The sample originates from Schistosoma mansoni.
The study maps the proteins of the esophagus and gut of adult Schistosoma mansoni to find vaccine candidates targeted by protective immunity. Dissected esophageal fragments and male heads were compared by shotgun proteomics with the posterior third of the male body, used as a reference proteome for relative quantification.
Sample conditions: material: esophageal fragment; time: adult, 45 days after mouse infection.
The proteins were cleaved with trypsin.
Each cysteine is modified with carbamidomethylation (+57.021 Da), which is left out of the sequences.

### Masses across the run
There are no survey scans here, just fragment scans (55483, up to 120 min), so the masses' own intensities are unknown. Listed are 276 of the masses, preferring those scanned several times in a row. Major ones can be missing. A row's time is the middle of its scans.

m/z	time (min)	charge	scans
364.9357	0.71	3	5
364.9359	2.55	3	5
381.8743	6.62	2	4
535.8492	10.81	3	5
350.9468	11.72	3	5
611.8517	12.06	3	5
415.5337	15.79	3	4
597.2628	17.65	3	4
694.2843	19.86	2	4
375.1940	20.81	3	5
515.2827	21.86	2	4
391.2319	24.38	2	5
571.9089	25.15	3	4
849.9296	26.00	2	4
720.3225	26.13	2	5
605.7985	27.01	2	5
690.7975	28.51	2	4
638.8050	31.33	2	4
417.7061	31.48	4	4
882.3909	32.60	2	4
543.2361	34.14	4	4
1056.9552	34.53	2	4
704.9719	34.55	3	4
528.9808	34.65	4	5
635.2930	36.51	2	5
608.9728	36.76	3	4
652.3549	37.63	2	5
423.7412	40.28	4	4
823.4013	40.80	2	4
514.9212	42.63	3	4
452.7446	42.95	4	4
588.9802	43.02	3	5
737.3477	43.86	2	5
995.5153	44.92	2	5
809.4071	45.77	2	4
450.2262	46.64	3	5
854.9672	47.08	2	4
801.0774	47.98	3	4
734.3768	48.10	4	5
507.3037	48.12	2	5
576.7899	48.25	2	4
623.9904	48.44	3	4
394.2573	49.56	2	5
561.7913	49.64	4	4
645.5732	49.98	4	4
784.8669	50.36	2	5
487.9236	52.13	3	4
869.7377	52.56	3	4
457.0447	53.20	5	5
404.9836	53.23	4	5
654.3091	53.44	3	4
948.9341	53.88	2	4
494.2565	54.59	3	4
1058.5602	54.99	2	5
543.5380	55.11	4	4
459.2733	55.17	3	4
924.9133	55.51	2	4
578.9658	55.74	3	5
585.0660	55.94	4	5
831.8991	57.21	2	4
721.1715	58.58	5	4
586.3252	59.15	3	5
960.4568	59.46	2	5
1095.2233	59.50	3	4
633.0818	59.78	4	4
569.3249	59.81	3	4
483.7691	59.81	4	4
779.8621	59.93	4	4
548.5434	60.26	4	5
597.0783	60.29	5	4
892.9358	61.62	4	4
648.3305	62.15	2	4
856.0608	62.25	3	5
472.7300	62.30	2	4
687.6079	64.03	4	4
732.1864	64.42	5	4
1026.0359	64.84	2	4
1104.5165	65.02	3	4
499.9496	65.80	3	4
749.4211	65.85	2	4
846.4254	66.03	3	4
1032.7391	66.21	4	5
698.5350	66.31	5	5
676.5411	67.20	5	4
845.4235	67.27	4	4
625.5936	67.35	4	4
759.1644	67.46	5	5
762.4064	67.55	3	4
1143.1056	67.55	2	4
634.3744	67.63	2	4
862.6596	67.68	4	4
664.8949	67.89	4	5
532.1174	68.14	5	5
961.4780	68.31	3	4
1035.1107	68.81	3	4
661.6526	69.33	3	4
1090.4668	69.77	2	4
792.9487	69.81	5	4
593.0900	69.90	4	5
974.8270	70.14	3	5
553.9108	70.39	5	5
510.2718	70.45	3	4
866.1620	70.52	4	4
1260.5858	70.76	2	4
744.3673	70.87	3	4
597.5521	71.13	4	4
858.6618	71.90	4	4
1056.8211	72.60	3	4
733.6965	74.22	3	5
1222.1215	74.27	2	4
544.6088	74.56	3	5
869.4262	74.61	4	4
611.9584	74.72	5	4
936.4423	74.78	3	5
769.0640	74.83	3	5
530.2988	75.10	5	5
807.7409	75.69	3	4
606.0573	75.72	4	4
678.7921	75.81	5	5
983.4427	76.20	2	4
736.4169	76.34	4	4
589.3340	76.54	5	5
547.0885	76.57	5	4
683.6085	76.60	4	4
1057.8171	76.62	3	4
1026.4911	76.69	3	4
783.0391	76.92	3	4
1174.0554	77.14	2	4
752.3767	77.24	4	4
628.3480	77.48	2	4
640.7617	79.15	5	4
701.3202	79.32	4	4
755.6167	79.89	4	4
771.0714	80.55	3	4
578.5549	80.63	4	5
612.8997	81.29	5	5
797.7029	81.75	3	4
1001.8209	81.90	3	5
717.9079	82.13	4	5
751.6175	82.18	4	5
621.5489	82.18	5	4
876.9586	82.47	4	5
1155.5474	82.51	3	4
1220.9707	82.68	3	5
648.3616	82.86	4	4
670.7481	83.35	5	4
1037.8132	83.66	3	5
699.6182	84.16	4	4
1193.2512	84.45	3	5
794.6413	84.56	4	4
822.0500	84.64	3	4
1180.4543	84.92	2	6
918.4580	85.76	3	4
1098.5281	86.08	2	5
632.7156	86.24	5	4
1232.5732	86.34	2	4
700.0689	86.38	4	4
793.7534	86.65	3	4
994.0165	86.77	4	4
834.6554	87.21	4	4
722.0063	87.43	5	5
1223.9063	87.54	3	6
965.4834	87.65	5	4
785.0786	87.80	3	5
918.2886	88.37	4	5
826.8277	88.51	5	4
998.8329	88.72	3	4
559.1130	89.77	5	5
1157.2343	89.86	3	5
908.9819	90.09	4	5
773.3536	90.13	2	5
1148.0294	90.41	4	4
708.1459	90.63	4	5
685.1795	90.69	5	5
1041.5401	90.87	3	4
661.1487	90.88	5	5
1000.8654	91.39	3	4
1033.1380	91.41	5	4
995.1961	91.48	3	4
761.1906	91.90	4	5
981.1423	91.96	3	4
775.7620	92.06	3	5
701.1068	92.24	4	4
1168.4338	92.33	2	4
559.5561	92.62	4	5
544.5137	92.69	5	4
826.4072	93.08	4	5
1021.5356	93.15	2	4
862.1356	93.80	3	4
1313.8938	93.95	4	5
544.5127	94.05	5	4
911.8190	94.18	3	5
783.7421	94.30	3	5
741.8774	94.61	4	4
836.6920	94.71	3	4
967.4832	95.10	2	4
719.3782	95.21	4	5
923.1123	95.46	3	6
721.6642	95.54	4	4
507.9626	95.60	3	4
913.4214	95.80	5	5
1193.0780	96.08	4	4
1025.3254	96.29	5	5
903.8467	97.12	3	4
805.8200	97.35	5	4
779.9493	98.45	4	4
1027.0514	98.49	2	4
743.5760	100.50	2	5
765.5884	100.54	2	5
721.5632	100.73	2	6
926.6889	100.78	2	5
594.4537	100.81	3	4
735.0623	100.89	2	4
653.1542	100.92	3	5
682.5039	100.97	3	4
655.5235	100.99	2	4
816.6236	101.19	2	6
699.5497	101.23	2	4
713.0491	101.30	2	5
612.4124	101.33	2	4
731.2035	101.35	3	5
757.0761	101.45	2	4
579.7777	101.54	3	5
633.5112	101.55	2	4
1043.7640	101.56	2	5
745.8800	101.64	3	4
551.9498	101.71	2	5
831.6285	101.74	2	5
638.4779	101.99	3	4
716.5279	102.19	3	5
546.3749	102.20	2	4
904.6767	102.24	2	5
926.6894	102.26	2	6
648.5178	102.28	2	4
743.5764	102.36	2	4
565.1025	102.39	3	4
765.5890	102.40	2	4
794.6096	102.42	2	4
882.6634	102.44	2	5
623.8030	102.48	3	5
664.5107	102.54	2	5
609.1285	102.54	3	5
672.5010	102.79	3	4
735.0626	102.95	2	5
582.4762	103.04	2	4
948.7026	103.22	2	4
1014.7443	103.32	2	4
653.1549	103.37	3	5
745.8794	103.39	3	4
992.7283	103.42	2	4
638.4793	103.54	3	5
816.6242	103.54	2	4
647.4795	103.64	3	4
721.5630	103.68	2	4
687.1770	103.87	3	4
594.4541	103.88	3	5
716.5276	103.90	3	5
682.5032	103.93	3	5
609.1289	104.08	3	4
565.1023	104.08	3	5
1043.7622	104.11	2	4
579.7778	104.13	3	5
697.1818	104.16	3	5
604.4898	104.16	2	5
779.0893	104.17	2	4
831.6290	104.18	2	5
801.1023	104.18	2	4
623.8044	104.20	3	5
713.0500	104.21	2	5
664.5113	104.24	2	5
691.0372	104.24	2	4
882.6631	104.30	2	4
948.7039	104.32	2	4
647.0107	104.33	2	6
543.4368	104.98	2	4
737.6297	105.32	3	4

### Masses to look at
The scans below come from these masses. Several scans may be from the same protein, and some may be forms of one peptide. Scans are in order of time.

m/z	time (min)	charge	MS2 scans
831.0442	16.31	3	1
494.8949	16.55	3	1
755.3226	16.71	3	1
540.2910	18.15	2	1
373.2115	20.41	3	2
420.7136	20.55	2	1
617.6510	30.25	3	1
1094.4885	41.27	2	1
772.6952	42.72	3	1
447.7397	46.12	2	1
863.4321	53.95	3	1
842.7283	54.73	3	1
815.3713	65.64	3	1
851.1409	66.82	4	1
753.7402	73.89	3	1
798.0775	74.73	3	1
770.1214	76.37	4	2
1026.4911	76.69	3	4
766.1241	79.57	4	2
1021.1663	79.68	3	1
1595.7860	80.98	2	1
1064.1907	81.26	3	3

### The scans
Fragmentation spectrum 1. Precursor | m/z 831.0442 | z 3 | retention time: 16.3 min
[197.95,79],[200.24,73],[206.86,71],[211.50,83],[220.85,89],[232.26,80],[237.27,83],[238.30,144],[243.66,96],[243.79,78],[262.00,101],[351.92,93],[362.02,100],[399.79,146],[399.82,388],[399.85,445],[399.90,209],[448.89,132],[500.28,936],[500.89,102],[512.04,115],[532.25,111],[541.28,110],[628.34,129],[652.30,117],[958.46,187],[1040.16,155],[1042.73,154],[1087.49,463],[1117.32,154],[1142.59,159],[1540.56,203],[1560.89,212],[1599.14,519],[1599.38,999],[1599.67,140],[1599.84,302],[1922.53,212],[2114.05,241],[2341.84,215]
Possible identities:
#1 VKREDEDTSDQTETDQNPQQK - strong
Explained peaks: 500.28 y4, 1087.49 y9, 958.46 y8, 628.34 b5, 652.30 b11^2

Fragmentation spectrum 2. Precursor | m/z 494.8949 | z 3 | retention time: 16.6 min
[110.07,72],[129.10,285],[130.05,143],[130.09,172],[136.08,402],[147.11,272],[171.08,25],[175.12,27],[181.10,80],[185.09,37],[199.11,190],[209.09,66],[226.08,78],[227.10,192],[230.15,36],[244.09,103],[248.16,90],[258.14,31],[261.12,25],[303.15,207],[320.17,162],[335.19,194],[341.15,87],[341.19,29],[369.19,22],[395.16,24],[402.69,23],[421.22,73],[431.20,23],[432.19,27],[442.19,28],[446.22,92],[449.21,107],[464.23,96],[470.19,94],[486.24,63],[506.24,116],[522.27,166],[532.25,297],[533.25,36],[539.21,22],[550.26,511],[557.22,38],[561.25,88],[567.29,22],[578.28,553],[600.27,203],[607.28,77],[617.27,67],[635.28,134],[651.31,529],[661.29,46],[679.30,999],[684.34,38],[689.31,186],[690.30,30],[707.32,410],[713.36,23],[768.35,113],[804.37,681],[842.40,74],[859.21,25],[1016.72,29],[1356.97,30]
Possible identities:
#1 YRETEPENESTK - very strong
Explained peaks: 679.30 b5, 804.37 y7, 578.28 y5, 651.31 a5, 550.26 b4, 707.32 y6, 136.08 immonium Y, 532.25 b4-H2O, 129.10 y1-H2O, 147.11 y1, 303.15 b2-NH3, 335.19 y3, 227.10 internal EP, 199.11 internal EP-CO, 689.31 y6-H2O, 130.09 y1-NH3, 522.27 a4, 320.17 b2, 449.21 b3, 244.09 internal EN, 464.23 y4, 470.19 internal EPEN, 446.22 y4-H2O, 248.16 y2, 561.25 y5-NH3, 341.15 internal PEN, 226.08 internal EN-H2O, 421.22 a3, 209.09 internal EP-H2O, 661.29 b5-H2O, 557.22 internal PENES, 230.15 y2-H2O, 432.19 b3-NH3, 402.69 y7^2, 431.20 b3-H2O

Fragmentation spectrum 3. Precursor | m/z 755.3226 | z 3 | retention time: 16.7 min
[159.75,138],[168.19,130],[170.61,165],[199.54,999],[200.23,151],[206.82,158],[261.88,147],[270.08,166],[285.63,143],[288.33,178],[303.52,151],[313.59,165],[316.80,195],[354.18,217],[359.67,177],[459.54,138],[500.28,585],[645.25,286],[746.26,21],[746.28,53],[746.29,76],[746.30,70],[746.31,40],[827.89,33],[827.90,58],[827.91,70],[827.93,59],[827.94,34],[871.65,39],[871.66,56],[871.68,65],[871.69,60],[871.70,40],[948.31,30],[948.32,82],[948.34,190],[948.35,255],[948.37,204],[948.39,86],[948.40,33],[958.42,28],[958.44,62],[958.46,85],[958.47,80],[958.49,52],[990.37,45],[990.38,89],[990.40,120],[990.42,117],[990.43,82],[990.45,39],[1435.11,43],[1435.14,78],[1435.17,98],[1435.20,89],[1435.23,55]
Possible identities:
#1 REDEDTSDQTETDQNPQQK - strong
Explained peaks: 500.28 y4, 645.25 b5, 948.35 b8, 958.46 y8, 746.30 b6

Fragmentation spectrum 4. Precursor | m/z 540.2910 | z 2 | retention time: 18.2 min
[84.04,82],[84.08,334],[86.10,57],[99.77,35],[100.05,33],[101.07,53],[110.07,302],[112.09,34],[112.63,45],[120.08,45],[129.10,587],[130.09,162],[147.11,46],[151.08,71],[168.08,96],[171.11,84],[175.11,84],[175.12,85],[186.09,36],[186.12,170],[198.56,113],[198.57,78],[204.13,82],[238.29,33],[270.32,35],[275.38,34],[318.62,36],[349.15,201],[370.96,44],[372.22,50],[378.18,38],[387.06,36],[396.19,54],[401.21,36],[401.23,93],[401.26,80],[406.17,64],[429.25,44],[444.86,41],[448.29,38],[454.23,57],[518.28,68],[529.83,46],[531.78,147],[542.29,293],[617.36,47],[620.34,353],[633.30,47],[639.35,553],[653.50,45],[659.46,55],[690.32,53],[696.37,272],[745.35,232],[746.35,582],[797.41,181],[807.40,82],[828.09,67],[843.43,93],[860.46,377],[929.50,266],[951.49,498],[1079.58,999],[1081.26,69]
Possible identities: unidentified

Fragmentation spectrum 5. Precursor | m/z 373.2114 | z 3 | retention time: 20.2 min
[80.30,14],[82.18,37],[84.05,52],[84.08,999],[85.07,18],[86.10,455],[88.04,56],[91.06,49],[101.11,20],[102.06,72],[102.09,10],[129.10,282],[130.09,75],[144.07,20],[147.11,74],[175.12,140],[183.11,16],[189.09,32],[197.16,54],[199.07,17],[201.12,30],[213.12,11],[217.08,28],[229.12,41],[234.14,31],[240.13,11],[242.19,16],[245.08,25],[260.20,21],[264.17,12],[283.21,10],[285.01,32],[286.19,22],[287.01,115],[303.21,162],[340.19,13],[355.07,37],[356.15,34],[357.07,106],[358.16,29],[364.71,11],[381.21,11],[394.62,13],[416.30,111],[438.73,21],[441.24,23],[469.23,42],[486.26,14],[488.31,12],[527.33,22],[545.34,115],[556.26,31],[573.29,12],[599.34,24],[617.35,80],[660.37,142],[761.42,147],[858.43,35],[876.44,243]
Possible identities:
#1 KIDTDEIKR - very strong
Explained peaks: 84.08 immonium K-NH3, 86.10 immonium L/I, 876.44 y7, 303.21 y2, 761.42 y6, 660.37 y5, 175.12 y1, 545.34 y4, 416.30 y3, 102.06 immonium E, 88.04 immonium D, 84.05 immonium E-H2O, 229.12 internal ID, 858.43 y7-H2O, 189.09 internal DT-CO, 556.26 b5-NH3, 201.12 internal ID-CO, 358.16 internal DEI, 217.08 internal DT, 245.08 internal DE, 441.24 b4-NH3, 286.19 y2-NH3, 527.33 y4-H2O, 438.73 y7^2, 101.11 a1, 199.07 internal DT-H2O, 242.19 b2, 486.26 y8-H2O^2, 340.19 b3-NH3, 573.29 b5, 264.17 y4-H2O^2, 381.21 y6^2

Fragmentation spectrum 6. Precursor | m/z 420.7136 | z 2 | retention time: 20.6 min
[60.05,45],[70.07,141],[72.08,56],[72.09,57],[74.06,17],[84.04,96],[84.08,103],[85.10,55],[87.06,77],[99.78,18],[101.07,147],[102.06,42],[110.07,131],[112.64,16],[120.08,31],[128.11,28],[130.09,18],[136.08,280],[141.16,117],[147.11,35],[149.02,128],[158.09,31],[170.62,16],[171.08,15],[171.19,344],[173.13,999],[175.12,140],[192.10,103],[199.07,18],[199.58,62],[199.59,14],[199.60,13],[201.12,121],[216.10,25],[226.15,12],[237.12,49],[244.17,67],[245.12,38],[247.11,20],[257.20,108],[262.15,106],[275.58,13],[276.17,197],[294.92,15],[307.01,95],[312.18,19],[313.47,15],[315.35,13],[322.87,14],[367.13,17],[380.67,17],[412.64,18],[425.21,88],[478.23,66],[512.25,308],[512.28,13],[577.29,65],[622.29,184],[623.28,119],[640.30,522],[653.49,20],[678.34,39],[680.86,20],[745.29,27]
Possible identities:
#1 SIQSYSR - very strong
Explained peaks: 173.13 a2, 640.30 y5, 512.25 y4, 136.08 immonium Y, 622.29 y5-H2O, 101.07 immonium Q, 175.12 y1, 201.12 b2, 623.28 y5-NH3, 262.15 y2, 84.04 immonium Q-NH3, 425.21 y3, 60.05 a1, 245.12 y2-NH3, 158.09 y1-NH3, 216.10 internal QS

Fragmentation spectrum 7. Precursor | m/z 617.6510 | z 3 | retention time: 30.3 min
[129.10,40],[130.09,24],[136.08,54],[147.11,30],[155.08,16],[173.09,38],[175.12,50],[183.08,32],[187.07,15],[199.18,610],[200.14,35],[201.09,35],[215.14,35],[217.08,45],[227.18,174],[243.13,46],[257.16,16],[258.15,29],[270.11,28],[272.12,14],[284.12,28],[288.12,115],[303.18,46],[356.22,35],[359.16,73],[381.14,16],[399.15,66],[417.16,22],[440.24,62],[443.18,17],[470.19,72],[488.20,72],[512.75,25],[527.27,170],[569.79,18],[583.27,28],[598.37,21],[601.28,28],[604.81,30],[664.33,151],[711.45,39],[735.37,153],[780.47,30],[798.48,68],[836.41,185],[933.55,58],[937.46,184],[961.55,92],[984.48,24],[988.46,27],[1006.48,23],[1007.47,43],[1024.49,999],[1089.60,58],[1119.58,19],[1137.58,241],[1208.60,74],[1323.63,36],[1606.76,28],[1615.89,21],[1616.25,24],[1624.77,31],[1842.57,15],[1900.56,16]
Possible identities:
#1 IIEATDAISTTAHSHQR - very strong
Explained peaks: 1024.49 y9, 199.18 a2, 1137.58 y10, 836.41 y7, 937.46 y8, 227.18 b2, 527.27 y4, 735.37 y6, 664.33 y5, 288.12 internal ATD, 1208.60 y11, 359.16 internal ATDA, 440.24 y3, 175.12 y1, 243.13 internal IE, 303.18 y2, 217.08 internal TD, 1007.47 y9-NH3, 173.09 internal AT, 1323.63 y12, 201.09 internal EA, 215.14 internal IE-CO, 356.22 b3, 183.08 internal EA-H2O, 1624.77 y15, 604.81 y11^2, 270.11 internal ATD-H2O, 1606.76 y15-H2O, 512.75 y9^2, 1006.48 y9-H2O, 417.16 internal EATD, 155.08 internal AT-H2O, 187.07 internal DA
Apparently also in the isolation window: RVVVSGISYQK/2 at m/z 618.36, with 147.11 y1, 598.37 b6, 711.45 b7, 798.48 b8, 961.55 b9, 1089.60 b10

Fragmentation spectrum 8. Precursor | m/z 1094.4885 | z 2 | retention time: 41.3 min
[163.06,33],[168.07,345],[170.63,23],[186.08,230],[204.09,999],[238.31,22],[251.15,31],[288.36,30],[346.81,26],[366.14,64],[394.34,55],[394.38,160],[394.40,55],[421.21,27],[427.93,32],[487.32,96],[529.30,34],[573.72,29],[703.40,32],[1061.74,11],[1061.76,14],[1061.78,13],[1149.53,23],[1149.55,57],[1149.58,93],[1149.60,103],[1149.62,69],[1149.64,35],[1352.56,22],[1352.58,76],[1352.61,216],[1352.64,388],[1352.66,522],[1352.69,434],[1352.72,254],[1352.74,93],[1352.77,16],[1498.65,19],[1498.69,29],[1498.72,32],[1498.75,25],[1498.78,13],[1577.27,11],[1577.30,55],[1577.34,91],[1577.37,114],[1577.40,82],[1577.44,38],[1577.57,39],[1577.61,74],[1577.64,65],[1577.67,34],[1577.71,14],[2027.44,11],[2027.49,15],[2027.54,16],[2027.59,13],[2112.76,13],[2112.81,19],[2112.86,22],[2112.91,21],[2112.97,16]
Possible identities: unknown

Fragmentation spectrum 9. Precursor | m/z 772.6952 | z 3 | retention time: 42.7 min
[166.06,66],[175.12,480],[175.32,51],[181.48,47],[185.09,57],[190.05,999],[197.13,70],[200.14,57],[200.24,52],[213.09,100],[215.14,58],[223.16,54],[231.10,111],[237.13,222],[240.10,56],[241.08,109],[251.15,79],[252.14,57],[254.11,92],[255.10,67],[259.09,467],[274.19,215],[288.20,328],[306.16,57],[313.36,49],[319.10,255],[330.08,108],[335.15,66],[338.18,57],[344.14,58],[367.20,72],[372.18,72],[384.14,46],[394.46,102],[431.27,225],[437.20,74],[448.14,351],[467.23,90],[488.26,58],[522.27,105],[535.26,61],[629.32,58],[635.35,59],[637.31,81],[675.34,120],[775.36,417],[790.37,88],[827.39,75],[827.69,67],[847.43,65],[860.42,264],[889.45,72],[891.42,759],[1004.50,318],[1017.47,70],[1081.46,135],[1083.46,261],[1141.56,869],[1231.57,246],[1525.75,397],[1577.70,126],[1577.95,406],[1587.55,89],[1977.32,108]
Possible identities:
#1 [+42.0106]-M[+15.9949]EEITEPSSIHITDEDQKR - very strong
Explained peaks: 190.05 b1, 1141.56 y9, 891.42 y7, 175.12 y1, 259.09 internal EE, 1525.75 y13, 448.14 b3, 1004.50 y8, 319.10 b2, 431.27 y3, 675.34 y5, 231.10 internal TE, 241.08 internal EE-H2O, 522.27 internal PSSIH, 213.09 internal TE-H2O, 467.23 internal HITD, 790.37 y6, 251.15 internal IH, 437.20 y7-H2O^2, 372.18 internal EEI, 197.13 internal IT-H2O, 255.10 b2-CH4SO, 635.35 internal PSSIHI, 215.14 internal IT, 338.18 internal SIH, 185.09 internal PS, 223.16 internal IH-CO

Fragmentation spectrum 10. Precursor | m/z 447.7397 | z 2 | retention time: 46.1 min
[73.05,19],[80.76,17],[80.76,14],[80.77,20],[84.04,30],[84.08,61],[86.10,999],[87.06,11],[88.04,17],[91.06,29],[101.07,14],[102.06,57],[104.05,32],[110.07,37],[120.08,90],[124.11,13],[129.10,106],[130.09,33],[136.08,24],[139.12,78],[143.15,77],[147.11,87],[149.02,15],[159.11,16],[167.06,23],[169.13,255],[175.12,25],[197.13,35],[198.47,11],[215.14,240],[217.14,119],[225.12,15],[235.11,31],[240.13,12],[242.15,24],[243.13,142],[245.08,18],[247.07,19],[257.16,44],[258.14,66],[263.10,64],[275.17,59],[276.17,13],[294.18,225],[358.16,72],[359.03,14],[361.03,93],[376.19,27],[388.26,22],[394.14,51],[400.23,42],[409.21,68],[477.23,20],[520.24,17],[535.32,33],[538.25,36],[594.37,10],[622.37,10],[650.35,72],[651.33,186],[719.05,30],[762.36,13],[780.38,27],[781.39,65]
Possible identities:
#1 LMDFIQK - very strong
Explained peaks: 86.10 immonium L/I, 217.14 a2, 129.10 y1-H2O, 120.08 immonium F, 147.11 y1, 650.35 y5, 258.14 y2-NH3, 781.39 y6, 84.08 immonium K-NH3, 275.17 y2, 394.14 internal MDF, 257.16 y2-H2O, 130.09 y1-NH3, 535.32 y4, 104.05 immonium M, 84.04 immonium Q-NH3, 376.19 internal DFI, 388.26 y3, 88.04 immonium D, 101.07 immonium Q
Apparently also in the isolation window: LELEDFK/2 at m/z 447.23, with 243.13 b2, 294.18 y2, 409.21 y3, 538.25 y4, 651.33 y5, 780.38 y6

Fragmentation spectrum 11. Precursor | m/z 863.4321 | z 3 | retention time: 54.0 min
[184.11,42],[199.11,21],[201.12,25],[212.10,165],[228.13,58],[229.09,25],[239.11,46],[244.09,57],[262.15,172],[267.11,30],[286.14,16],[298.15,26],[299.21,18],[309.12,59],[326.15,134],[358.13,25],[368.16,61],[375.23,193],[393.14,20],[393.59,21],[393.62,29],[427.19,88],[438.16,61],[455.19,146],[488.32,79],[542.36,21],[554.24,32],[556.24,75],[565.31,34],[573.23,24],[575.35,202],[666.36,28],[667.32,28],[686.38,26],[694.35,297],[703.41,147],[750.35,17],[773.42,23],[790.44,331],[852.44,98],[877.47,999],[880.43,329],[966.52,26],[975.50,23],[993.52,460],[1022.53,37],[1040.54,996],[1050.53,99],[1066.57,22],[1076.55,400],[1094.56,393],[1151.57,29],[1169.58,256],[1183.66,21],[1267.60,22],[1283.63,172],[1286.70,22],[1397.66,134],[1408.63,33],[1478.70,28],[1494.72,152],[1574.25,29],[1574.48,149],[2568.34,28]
Possible identities:
#1 GGLVTHEWITPNNEYSSQSIISR - moderate
Explained peaks: 877.47 y8, 1040.54 y9, 993.52 b9, 1076.55 b10-H2O, 1094.56 b10, 790.44 y7, 880.43 b8, 694.35 b7, 1169.58 y10, 575.35 y5, 375.23 y3, 1283.63 y11, 262.15 y2, 212.10 internal PN, 1494.72 y13, 703.41 y6, 455.19 internal PNNE, 326.15 internal PNN, 1397.66 y12, 852.44 a8, 427.19 internal TPNN, 488.32 y4, 368.16 internal THE, 228.13 b3, 244.09 internal NE, 239.11 internal TH, 184.11 internal PN-CO, 1022.53 y9-H2O, 565.31 b6, 554.24 internal THEW, 267.11 internal HE, 1151.57 y10-H2O, 666.36 a7, 686.38 y6-NH3, 229.09 internal NN, 201.12 internal VT, 358.13 internal NNE, 975.50 b9-H2O, 773.42 y7-NH3, 1066.57 a10, 199.11 internal TP

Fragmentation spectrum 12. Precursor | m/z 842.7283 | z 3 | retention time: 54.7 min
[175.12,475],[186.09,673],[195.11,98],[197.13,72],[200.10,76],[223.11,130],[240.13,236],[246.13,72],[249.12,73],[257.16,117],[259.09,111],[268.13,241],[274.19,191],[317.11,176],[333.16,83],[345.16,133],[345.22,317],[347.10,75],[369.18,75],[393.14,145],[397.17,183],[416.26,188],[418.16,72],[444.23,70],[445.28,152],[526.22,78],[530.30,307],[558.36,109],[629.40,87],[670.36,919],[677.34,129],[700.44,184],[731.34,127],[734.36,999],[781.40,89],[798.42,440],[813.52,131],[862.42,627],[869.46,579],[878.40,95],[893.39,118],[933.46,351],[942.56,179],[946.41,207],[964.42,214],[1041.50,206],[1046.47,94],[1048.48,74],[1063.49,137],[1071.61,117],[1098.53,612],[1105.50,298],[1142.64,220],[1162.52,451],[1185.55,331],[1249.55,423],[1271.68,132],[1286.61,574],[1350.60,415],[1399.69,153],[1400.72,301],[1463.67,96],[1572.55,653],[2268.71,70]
Possible identities:
#1 GQFTGECIAVLTSGGDAQGM[+15.9949]NAAVR - very strong
Explained peaks: 734.36 y7, 670.36 y7-CH4SO, 186.09 b2, 862.42 y8, 1098.53 y12-CH4SO, 869.46 y9-CH4SO, 1286.61 y14-CH4SO, 175.12 y1, 1162.52 y12, 798.42 y8-CH4SO, 1249.55 y13, 1350.60 y14, 933.46 y9, 1185.55 y13-CH4SO, 345.22 y3, 530.30 y5, 1105.50 y11, 964.42 b9, 946.41 b9-H2O, 1041.50 y11-CH4SO, 274.19 y2, 416.26 y4, 317.11 internal SGGD, 1399.69 y15-CH4SO, 1063.49 b10, 345.16 internal CIA, 677.34 y6, 893.39 b8, 257.16 y2-NH3, 1463.67 y15, 1046.47 b10-NH3, 333.16 b3, 200.10 internal AQ, 347.10 internal GEC, 1048.48 y10, 249.12 internal FT, 444.23 internal CIAV

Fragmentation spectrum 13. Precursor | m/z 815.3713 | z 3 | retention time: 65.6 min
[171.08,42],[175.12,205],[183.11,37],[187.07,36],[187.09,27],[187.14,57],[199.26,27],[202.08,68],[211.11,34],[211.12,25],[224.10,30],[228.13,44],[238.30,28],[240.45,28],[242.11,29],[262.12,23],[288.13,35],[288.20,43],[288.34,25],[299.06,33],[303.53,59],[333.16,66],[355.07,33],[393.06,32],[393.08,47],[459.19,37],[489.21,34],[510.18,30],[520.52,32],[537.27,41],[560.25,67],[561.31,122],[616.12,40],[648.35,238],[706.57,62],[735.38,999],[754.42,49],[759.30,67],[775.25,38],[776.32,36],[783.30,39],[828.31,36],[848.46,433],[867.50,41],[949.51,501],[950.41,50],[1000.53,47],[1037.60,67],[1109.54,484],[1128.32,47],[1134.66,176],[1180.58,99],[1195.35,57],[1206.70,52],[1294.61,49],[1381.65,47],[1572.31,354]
Possible identities:
#1 INDSSCVWTSNACTISSSWLR - very strong
Explained peaks: 735.38 y6, 949.51 y8, 1109.54 y9, 848.46 y7, 648.35 y5, 175.12 y1, 561.31 y4, 1180.58 y10, 202.08 internal SN, 1294.61 y11, 1381.65 y12, 228.13 b2, 288.20 y2, 776.32 b7, 288.13 internal WT, 211.11 b2-NH3, 489.21 internal WTSN

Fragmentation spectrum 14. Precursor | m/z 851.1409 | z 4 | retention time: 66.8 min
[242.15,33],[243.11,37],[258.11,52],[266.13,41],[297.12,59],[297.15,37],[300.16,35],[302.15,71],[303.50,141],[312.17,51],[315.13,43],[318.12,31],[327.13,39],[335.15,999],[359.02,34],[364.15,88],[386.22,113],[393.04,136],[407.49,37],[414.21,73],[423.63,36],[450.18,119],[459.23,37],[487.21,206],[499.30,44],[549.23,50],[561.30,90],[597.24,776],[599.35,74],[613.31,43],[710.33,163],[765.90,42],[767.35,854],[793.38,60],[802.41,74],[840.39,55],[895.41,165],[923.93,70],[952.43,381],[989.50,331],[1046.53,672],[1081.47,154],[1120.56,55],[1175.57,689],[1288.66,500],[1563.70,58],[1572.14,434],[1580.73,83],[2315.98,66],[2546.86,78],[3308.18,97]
Possible identities:
#1 AEYANKYYTSEFIHQLYAQEGQGIFDCR - strong
Explained peaks: 335.15 y2, 767.35 y6, 597.24 y4, 952.43 y8, 895.41 y7, 710.33 y5, 1081.47 y9, 450.18 y3, 364.15 b3, 1580.73 b13, 297.12 internal QEG-H2O, 1563.70 b13-NH3, 840.39 b7, 258.11 internal QE, 549.23 b5, 315.13 internal QEG, 266.13 internal HQ, 243.11 internal GQG, 242.15 internal QL, 318.12 y2-NH3

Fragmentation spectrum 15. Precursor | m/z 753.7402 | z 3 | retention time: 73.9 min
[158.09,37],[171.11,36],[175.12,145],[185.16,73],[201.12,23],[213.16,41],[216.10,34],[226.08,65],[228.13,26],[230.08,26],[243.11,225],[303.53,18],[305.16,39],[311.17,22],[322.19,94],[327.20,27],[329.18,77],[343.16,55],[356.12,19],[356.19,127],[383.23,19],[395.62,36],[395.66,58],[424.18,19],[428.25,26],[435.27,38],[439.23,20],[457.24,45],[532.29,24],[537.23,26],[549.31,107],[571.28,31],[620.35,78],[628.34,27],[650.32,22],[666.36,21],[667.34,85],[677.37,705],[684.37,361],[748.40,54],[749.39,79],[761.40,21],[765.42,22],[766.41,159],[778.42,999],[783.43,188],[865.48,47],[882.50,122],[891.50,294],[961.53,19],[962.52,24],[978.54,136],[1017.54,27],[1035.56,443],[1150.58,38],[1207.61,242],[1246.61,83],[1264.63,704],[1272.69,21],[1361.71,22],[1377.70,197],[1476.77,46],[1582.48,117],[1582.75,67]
Possible identities:
#1 NQITNLVVIGGDGSLTGANLFR - very strong
Explained peaks: 778.42 y7, 677.37 y6, 1264.63 y13, 1035.56 y10, 684.37 b6, 891.50 y8, 1207.61 y12, 243.11 b2, 1377.70 y14, 783.43 b7, 766.41 b7-NH3, 175.12 y1, 978.54 y9, 356.19 b3, 882.50 b8, 549.31 y4, 322.19 y2, 667.34 b6-NH3, 1246.61 y13-H2O, 620.35 y5, 329.18 internal ITN, 185.16 internal LV-CO, 226.08 b2-NH3, 343.16 internal IGGD, 865.48 b8-NH3, 1476.77 y15, 457.24 b4, 213.16 internal LV, 305.16 y2-NH3, 1150.58 y11, 435.27 y3, 158.09 y1-NH3, 171.11 internal IG, 216.10 internal TN, 571.28 b5, 327.20 internal NLV, 428.25 internal TNLV, 228.13 internal NL, 230.08 internal GGD, 532.29 y4-NH3, 201.12 internal SL, 765.42 b7-H2O, 311.17 internal ITN-H2O, 761.40 y7-NH3, 666.36 b6-H2O, 439.23 b4-H2O

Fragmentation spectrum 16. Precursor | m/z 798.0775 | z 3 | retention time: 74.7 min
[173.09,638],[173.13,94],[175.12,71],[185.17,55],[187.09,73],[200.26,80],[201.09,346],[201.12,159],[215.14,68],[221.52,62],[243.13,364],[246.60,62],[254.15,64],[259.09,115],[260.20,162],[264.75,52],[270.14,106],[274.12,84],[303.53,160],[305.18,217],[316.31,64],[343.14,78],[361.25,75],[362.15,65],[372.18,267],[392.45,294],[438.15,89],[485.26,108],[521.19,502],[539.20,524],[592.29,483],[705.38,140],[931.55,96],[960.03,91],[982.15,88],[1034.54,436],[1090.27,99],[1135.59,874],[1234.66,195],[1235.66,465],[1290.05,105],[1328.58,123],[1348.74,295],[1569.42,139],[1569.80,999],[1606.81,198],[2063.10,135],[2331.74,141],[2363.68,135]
Possible identities:
#1 AEWSSLLEELVTSNKISAESAK - strong
Explained peaks: 1135.59 y11, 592.29 y6, 1034.54 y10, 201.09 b2, 372.18 internal LEE, 305.18 y3, 1234.66 y12, 201.12 y2-NH3, 705.38 y7, 485.26 internal LLEE

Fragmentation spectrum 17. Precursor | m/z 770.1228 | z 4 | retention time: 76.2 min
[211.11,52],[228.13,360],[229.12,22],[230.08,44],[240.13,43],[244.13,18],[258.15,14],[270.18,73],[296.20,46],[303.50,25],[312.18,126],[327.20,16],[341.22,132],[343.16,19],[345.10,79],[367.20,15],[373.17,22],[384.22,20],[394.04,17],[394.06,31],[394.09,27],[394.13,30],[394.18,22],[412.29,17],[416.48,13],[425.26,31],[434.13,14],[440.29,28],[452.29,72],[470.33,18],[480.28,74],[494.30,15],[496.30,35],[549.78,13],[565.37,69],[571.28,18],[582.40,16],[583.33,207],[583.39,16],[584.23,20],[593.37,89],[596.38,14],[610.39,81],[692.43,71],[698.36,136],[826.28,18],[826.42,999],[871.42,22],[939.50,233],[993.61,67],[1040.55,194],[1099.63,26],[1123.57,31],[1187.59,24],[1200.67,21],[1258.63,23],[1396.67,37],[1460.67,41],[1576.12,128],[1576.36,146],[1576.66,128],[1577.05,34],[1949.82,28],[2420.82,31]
Possible identities:
#1 LNIVGLVGSIDNDFCGTDM[+15.9949]TIGADSALHR - very strong
Explained peaks: 826.42 y8, 228.13 b2, 939.50 y9, 583.33 y5, 1040.55 y10, 698.36 y6, 341.22 b3, 312.18 y2, 593.37 b6-NH3, 610.39 b6, 345.10 internal DND, 480.28 b5-NH3, 270.18 internal IVG, 692.43 b7-NH3, 211.11 b2-NH3, 230.08 internal DN, 240.13 internal GSI-H2O, 1460.67 y14, 1396.67 y14-CH4SO, 496.30 y4, 425.26 y3, 440.29 b4, 1187.59 y11, 373.17 internal GSID, 229.12 internal ID, 384.22 internal NIVG, 343.16 internal IDN, 244.13 internal VGS, 412.29 a4, 327.20 internal NIV, 582.40 a6, 258.15 internal GSI, 434.13 internal CGTD

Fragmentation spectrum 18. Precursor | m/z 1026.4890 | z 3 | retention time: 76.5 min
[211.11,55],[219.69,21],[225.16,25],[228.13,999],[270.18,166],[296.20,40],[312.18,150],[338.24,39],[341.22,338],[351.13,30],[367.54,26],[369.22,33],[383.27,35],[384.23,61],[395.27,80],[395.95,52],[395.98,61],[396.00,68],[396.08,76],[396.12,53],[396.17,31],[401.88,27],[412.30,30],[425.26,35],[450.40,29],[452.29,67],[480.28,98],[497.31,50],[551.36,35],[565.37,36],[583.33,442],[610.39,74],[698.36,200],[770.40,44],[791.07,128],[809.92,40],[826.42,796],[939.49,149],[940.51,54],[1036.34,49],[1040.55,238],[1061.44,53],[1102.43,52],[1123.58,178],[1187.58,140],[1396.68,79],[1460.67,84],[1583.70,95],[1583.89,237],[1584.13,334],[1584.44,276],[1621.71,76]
The same neutral mass as scan 17, in a different charge state and at about the same time. Recurring here: that scan's y3, y5, y6, y8, y9, y10, y11 and y14.
Possible identities:
#1 LNIVGLVGSIDNDFCGTDM[+15.9949]TIGADSALHR - strong
Explained peaks: 228.13 b2, 826.42 y8, 583.33 y5, 341.22 b3, 1040.55 y10, 698.36 y6, 1123.58 y11-CH4SO, 270.18 internal IVG, 312.18 y2, 939.49 y9, 1187.58 y11, 480.28 b5-NH3, 1460.67 y14, 1396.68 y14-CH4SO, 610.39 b6, 384.23 internal NIVG, 211.11 b2-NH3, 497.31 b5, 425.26 y3, 383.27 internal IVGL

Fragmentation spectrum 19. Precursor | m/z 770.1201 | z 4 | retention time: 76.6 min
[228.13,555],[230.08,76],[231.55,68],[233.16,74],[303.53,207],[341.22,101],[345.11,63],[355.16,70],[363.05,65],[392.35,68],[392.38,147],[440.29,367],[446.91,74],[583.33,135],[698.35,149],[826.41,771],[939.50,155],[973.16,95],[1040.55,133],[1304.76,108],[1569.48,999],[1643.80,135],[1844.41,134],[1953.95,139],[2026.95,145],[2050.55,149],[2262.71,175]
The same neutral mass as scan 18, at another charge and at about the same time. Recurring here: scan 18's b2, b3, y5, y6, y8, y9 and y10.
Possible identities:
#1 LNIVGLVGSIDNDFCGTDM[+15.9949]TIGADSALHR - strong
Explained peaks: 826.41 y8, 228.13 b2, 440.29 b4, 939.50 y9, 698.35 y6, 583.33 y5, 1040.55 y10, 341.22 b3, 230.08 internal DN

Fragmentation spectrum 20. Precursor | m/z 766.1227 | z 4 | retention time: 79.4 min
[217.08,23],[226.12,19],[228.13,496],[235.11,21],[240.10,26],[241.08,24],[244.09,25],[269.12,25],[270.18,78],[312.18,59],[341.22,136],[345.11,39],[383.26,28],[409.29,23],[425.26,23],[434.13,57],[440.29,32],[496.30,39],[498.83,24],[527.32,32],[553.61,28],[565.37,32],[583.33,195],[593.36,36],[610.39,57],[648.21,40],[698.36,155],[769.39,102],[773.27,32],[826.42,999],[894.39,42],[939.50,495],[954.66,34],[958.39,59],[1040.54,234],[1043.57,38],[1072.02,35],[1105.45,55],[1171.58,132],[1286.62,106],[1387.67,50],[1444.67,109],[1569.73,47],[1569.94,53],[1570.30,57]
Against scan 18, the neutral mass is about 15.98 Da lighter. The peaks in common include scan 18's b6, y2, y3, y5, y6, y8, y9 and y10. Shifted by that mass: scan 18's y11 to 1171.58, y14 to 1444.67.
Possible identities:
#1 LNIVGLVGSIDNDFCGTDMTIGADSALHR - very strong
Explained peaks: 826.42 y8, 228.13 b2, 939.50 y9, 1040.54 y10, 583.33 y5, 698.36 y6, 341.22 b3, 1171.58 y11, 1444.67 y14, 1286.62 y12, 769.39 y7, 270.18 internal IVG, 312.18 y2, 434.13 internal CGTD, 610.39 b6, 1387.67 y13, 496.30 y4, 345.11 internal DND, 593.36 b6-NH3, 440.29 b4, 383.26 internal IVGL, 244.09 internal GAD, 217.08 internal TD, 425.26 y3

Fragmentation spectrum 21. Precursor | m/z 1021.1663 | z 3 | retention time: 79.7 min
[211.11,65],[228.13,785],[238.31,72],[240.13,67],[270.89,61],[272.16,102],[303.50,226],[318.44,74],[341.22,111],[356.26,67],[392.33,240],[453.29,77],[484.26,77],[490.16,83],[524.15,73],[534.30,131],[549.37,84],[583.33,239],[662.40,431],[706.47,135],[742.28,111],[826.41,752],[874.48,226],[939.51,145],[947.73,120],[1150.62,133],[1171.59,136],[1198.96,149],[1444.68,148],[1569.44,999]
The same neutral mass as scan 20, at another charge and at about the same time. Shared peaks include that scan's b2, b3, y5, y8, y11 and y14.
Possible identities:
#1 LNIVGLVGSIDNDFCGTDMTIGADSALHR - strong
Explained peaks: 228.13 b2, 826.41 y8, 583.33 y5, 1444.68 y14, 1171.59 y11, 341.22 b3, 272.16 internal TIG, 211.11 b2-NH3

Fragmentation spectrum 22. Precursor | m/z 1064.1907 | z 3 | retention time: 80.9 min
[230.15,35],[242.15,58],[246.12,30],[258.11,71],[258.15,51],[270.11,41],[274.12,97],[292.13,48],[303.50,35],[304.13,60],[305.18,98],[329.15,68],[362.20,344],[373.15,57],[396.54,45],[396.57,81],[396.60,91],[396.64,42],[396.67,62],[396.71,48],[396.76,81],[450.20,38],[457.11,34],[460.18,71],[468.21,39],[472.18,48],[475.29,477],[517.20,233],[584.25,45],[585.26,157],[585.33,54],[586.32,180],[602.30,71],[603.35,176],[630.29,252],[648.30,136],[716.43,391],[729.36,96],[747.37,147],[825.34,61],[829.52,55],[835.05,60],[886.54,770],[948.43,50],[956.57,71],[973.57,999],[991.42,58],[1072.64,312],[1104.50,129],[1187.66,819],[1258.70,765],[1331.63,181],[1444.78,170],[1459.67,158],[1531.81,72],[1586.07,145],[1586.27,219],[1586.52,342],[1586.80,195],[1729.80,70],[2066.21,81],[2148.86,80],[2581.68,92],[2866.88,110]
Possible identities:
#1 EGYQGLVDGGQNIQEASWADVSGILQLGGTK - very strong
Explained peaks: 973.57 y10, 1187.66 y12, 886.54 y9, 1258.70 y13, 475.29 y5, 716.43 y7, 362.20 y4, 1072.64 y11, 630.29 b6-H2O, 517.20 b5-H2O, 1331.63 b13, 586.32 y6-NH3, 603.35 y6, 1444.78 y14, 1459.67 b14, 747.37 b7, 648.30 b6, 1104.50 b11, 305.18 y3, 274.12 internal SW, 729.36 b7-H2O, 1531.81 y15, 258.11 internal QE, 460.18 b4-H2O, 329.15 internal QEA, 242.15 internal IQ, 373.15 internal WAD, 585.33 y6-H2O, 258.15 internal SGI, 292.13 internal YQ, 230.15 y2-H2O, 246.12 internal SW-CO

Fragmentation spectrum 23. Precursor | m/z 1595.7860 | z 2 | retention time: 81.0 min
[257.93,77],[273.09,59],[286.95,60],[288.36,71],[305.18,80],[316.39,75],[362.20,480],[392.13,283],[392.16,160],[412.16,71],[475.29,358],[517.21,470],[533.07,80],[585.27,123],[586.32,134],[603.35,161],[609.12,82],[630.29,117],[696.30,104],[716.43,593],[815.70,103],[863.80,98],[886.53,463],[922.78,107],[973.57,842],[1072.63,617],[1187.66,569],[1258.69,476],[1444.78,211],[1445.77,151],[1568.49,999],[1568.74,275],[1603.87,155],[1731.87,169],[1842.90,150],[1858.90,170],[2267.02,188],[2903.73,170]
The same neutral mass as scan 22, in a different charge state and at about the same time. Recurring here: scan 22's y6, y7, y9, y10, y11, y12, y13 and y14.
Possible identities:
#1 EGYQGLVDGGQNIQEASWADVSGILQLGGTK - strong
Explained peaks: 973.57 y10, 1072.63 y11, 716.43 y7, 1187.66 y12, 362.20 y4, 1258.69 y13, 517.21 b5-H2O, 886.53 y9, 475.29 y5, 1444.78 y14, 1731.87 y17, 603.35 y6, 1842.90 y18-NH3, 586.32 y6-NH3, 630.29 b6-H2O, 305.18 y3

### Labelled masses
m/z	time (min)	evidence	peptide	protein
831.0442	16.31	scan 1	VKREDEDTSDQTETDQNPQQK	Translocation associated membrane protein,putative (G4LUW4)
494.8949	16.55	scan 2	YRETEPENESTK	Tetraspanin (A0A3Q0KDF8)
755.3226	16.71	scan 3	REDEDTSDQTETDQNPQQK	Translocation associated membrane protein,putative (G4LUW4)
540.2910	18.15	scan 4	unassigned	-
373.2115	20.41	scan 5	KIDTDEIKR	Methionine--tRNA ligase, cytoplasmic (A0A3Q0KET6)
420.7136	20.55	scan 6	SIQSYSR	Tetraspanin (A0A3Q0KDF8)
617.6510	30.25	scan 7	IIEATDAISTTAHSHQR	PFK
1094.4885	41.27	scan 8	unassigned	-
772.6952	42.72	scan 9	[+42.0106]-M[+15.9949]EEITEPSSIHITDEDQKR	Methionine--tRNA ligase, cytoplasmic (A0A3Q0KET6)
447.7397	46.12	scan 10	LMDFIQK	Tetraspanin (A0A3Q0KDF8)
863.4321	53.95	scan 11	GGLVTHEWITPNNEYSSQSIISR (uncertain)	-
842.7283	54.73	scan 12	GQFTGECIAVLTSGGDAQGM[+15.9949]NAAVR	PFK
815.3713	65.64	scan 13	INDSSCVWTSNACTISSSWLR	Methionine--tRNA ligase, cytoplasmic (A0A3Q0KET6)
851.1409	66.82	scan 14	AEYANKYYTSEFIHQLYAQEGQGIFDCR	a variant or close relative of PFK
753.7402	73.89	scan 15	NQITNLVVIGGDGSLTGANLFR	PFK
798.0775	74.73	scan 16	AEWSSLLEELVTSNKISAESAK	PFK
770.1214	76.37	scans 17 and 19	LNIVGLVGSIDNDFCGTDM[+15.9949]TIGADSALHR	PFK
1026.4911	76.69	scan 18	LNIVGLVGSIDNDFCGTDM[+15.9949]TIGADSALHR	PFK
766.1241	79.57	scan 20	LNIVGLVGSIDNDFCGTDMTIGADSALHR	PFK
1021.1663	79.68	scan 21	LNIVGLVGSIDNDFCGTDMTIGADSALHR	PFK
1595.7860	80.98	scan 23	EGYQGLVDGGQNIQEASWADVSGILQLGGTK	PFK
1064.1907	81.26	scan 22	EGYQGLVDGGQNIQEASWADVSGILQLGGTK	PFK

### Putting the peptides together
- Scans 1 and 3: 2 peptides of Translocation associated membrane protein,putative (G4LUW4). These scans cover residues 350-370 of its 383 residues.
- Scans 2, 6 and 10: 3 peptides of Tetraspanin (A0A3Q0KDF8). These scans cover residues 130-148 and 175-181 of its 227 residues.
- Scans 5, 9 and 13: 3 peptides of Methionine--tRNA ligase, cytoplasmic (A0A3Q0KET6). These scans cover residues 1-19, 254-274 and 599-607 of its 627 residues.
- Scans 7, 12, 14, 15, 16, 17, 18, 19, 20, 21, 22 and 23: 7 peptides of ATP-dependent 6-phosphofructokinase (PFK, Q27778) or of its close relatives.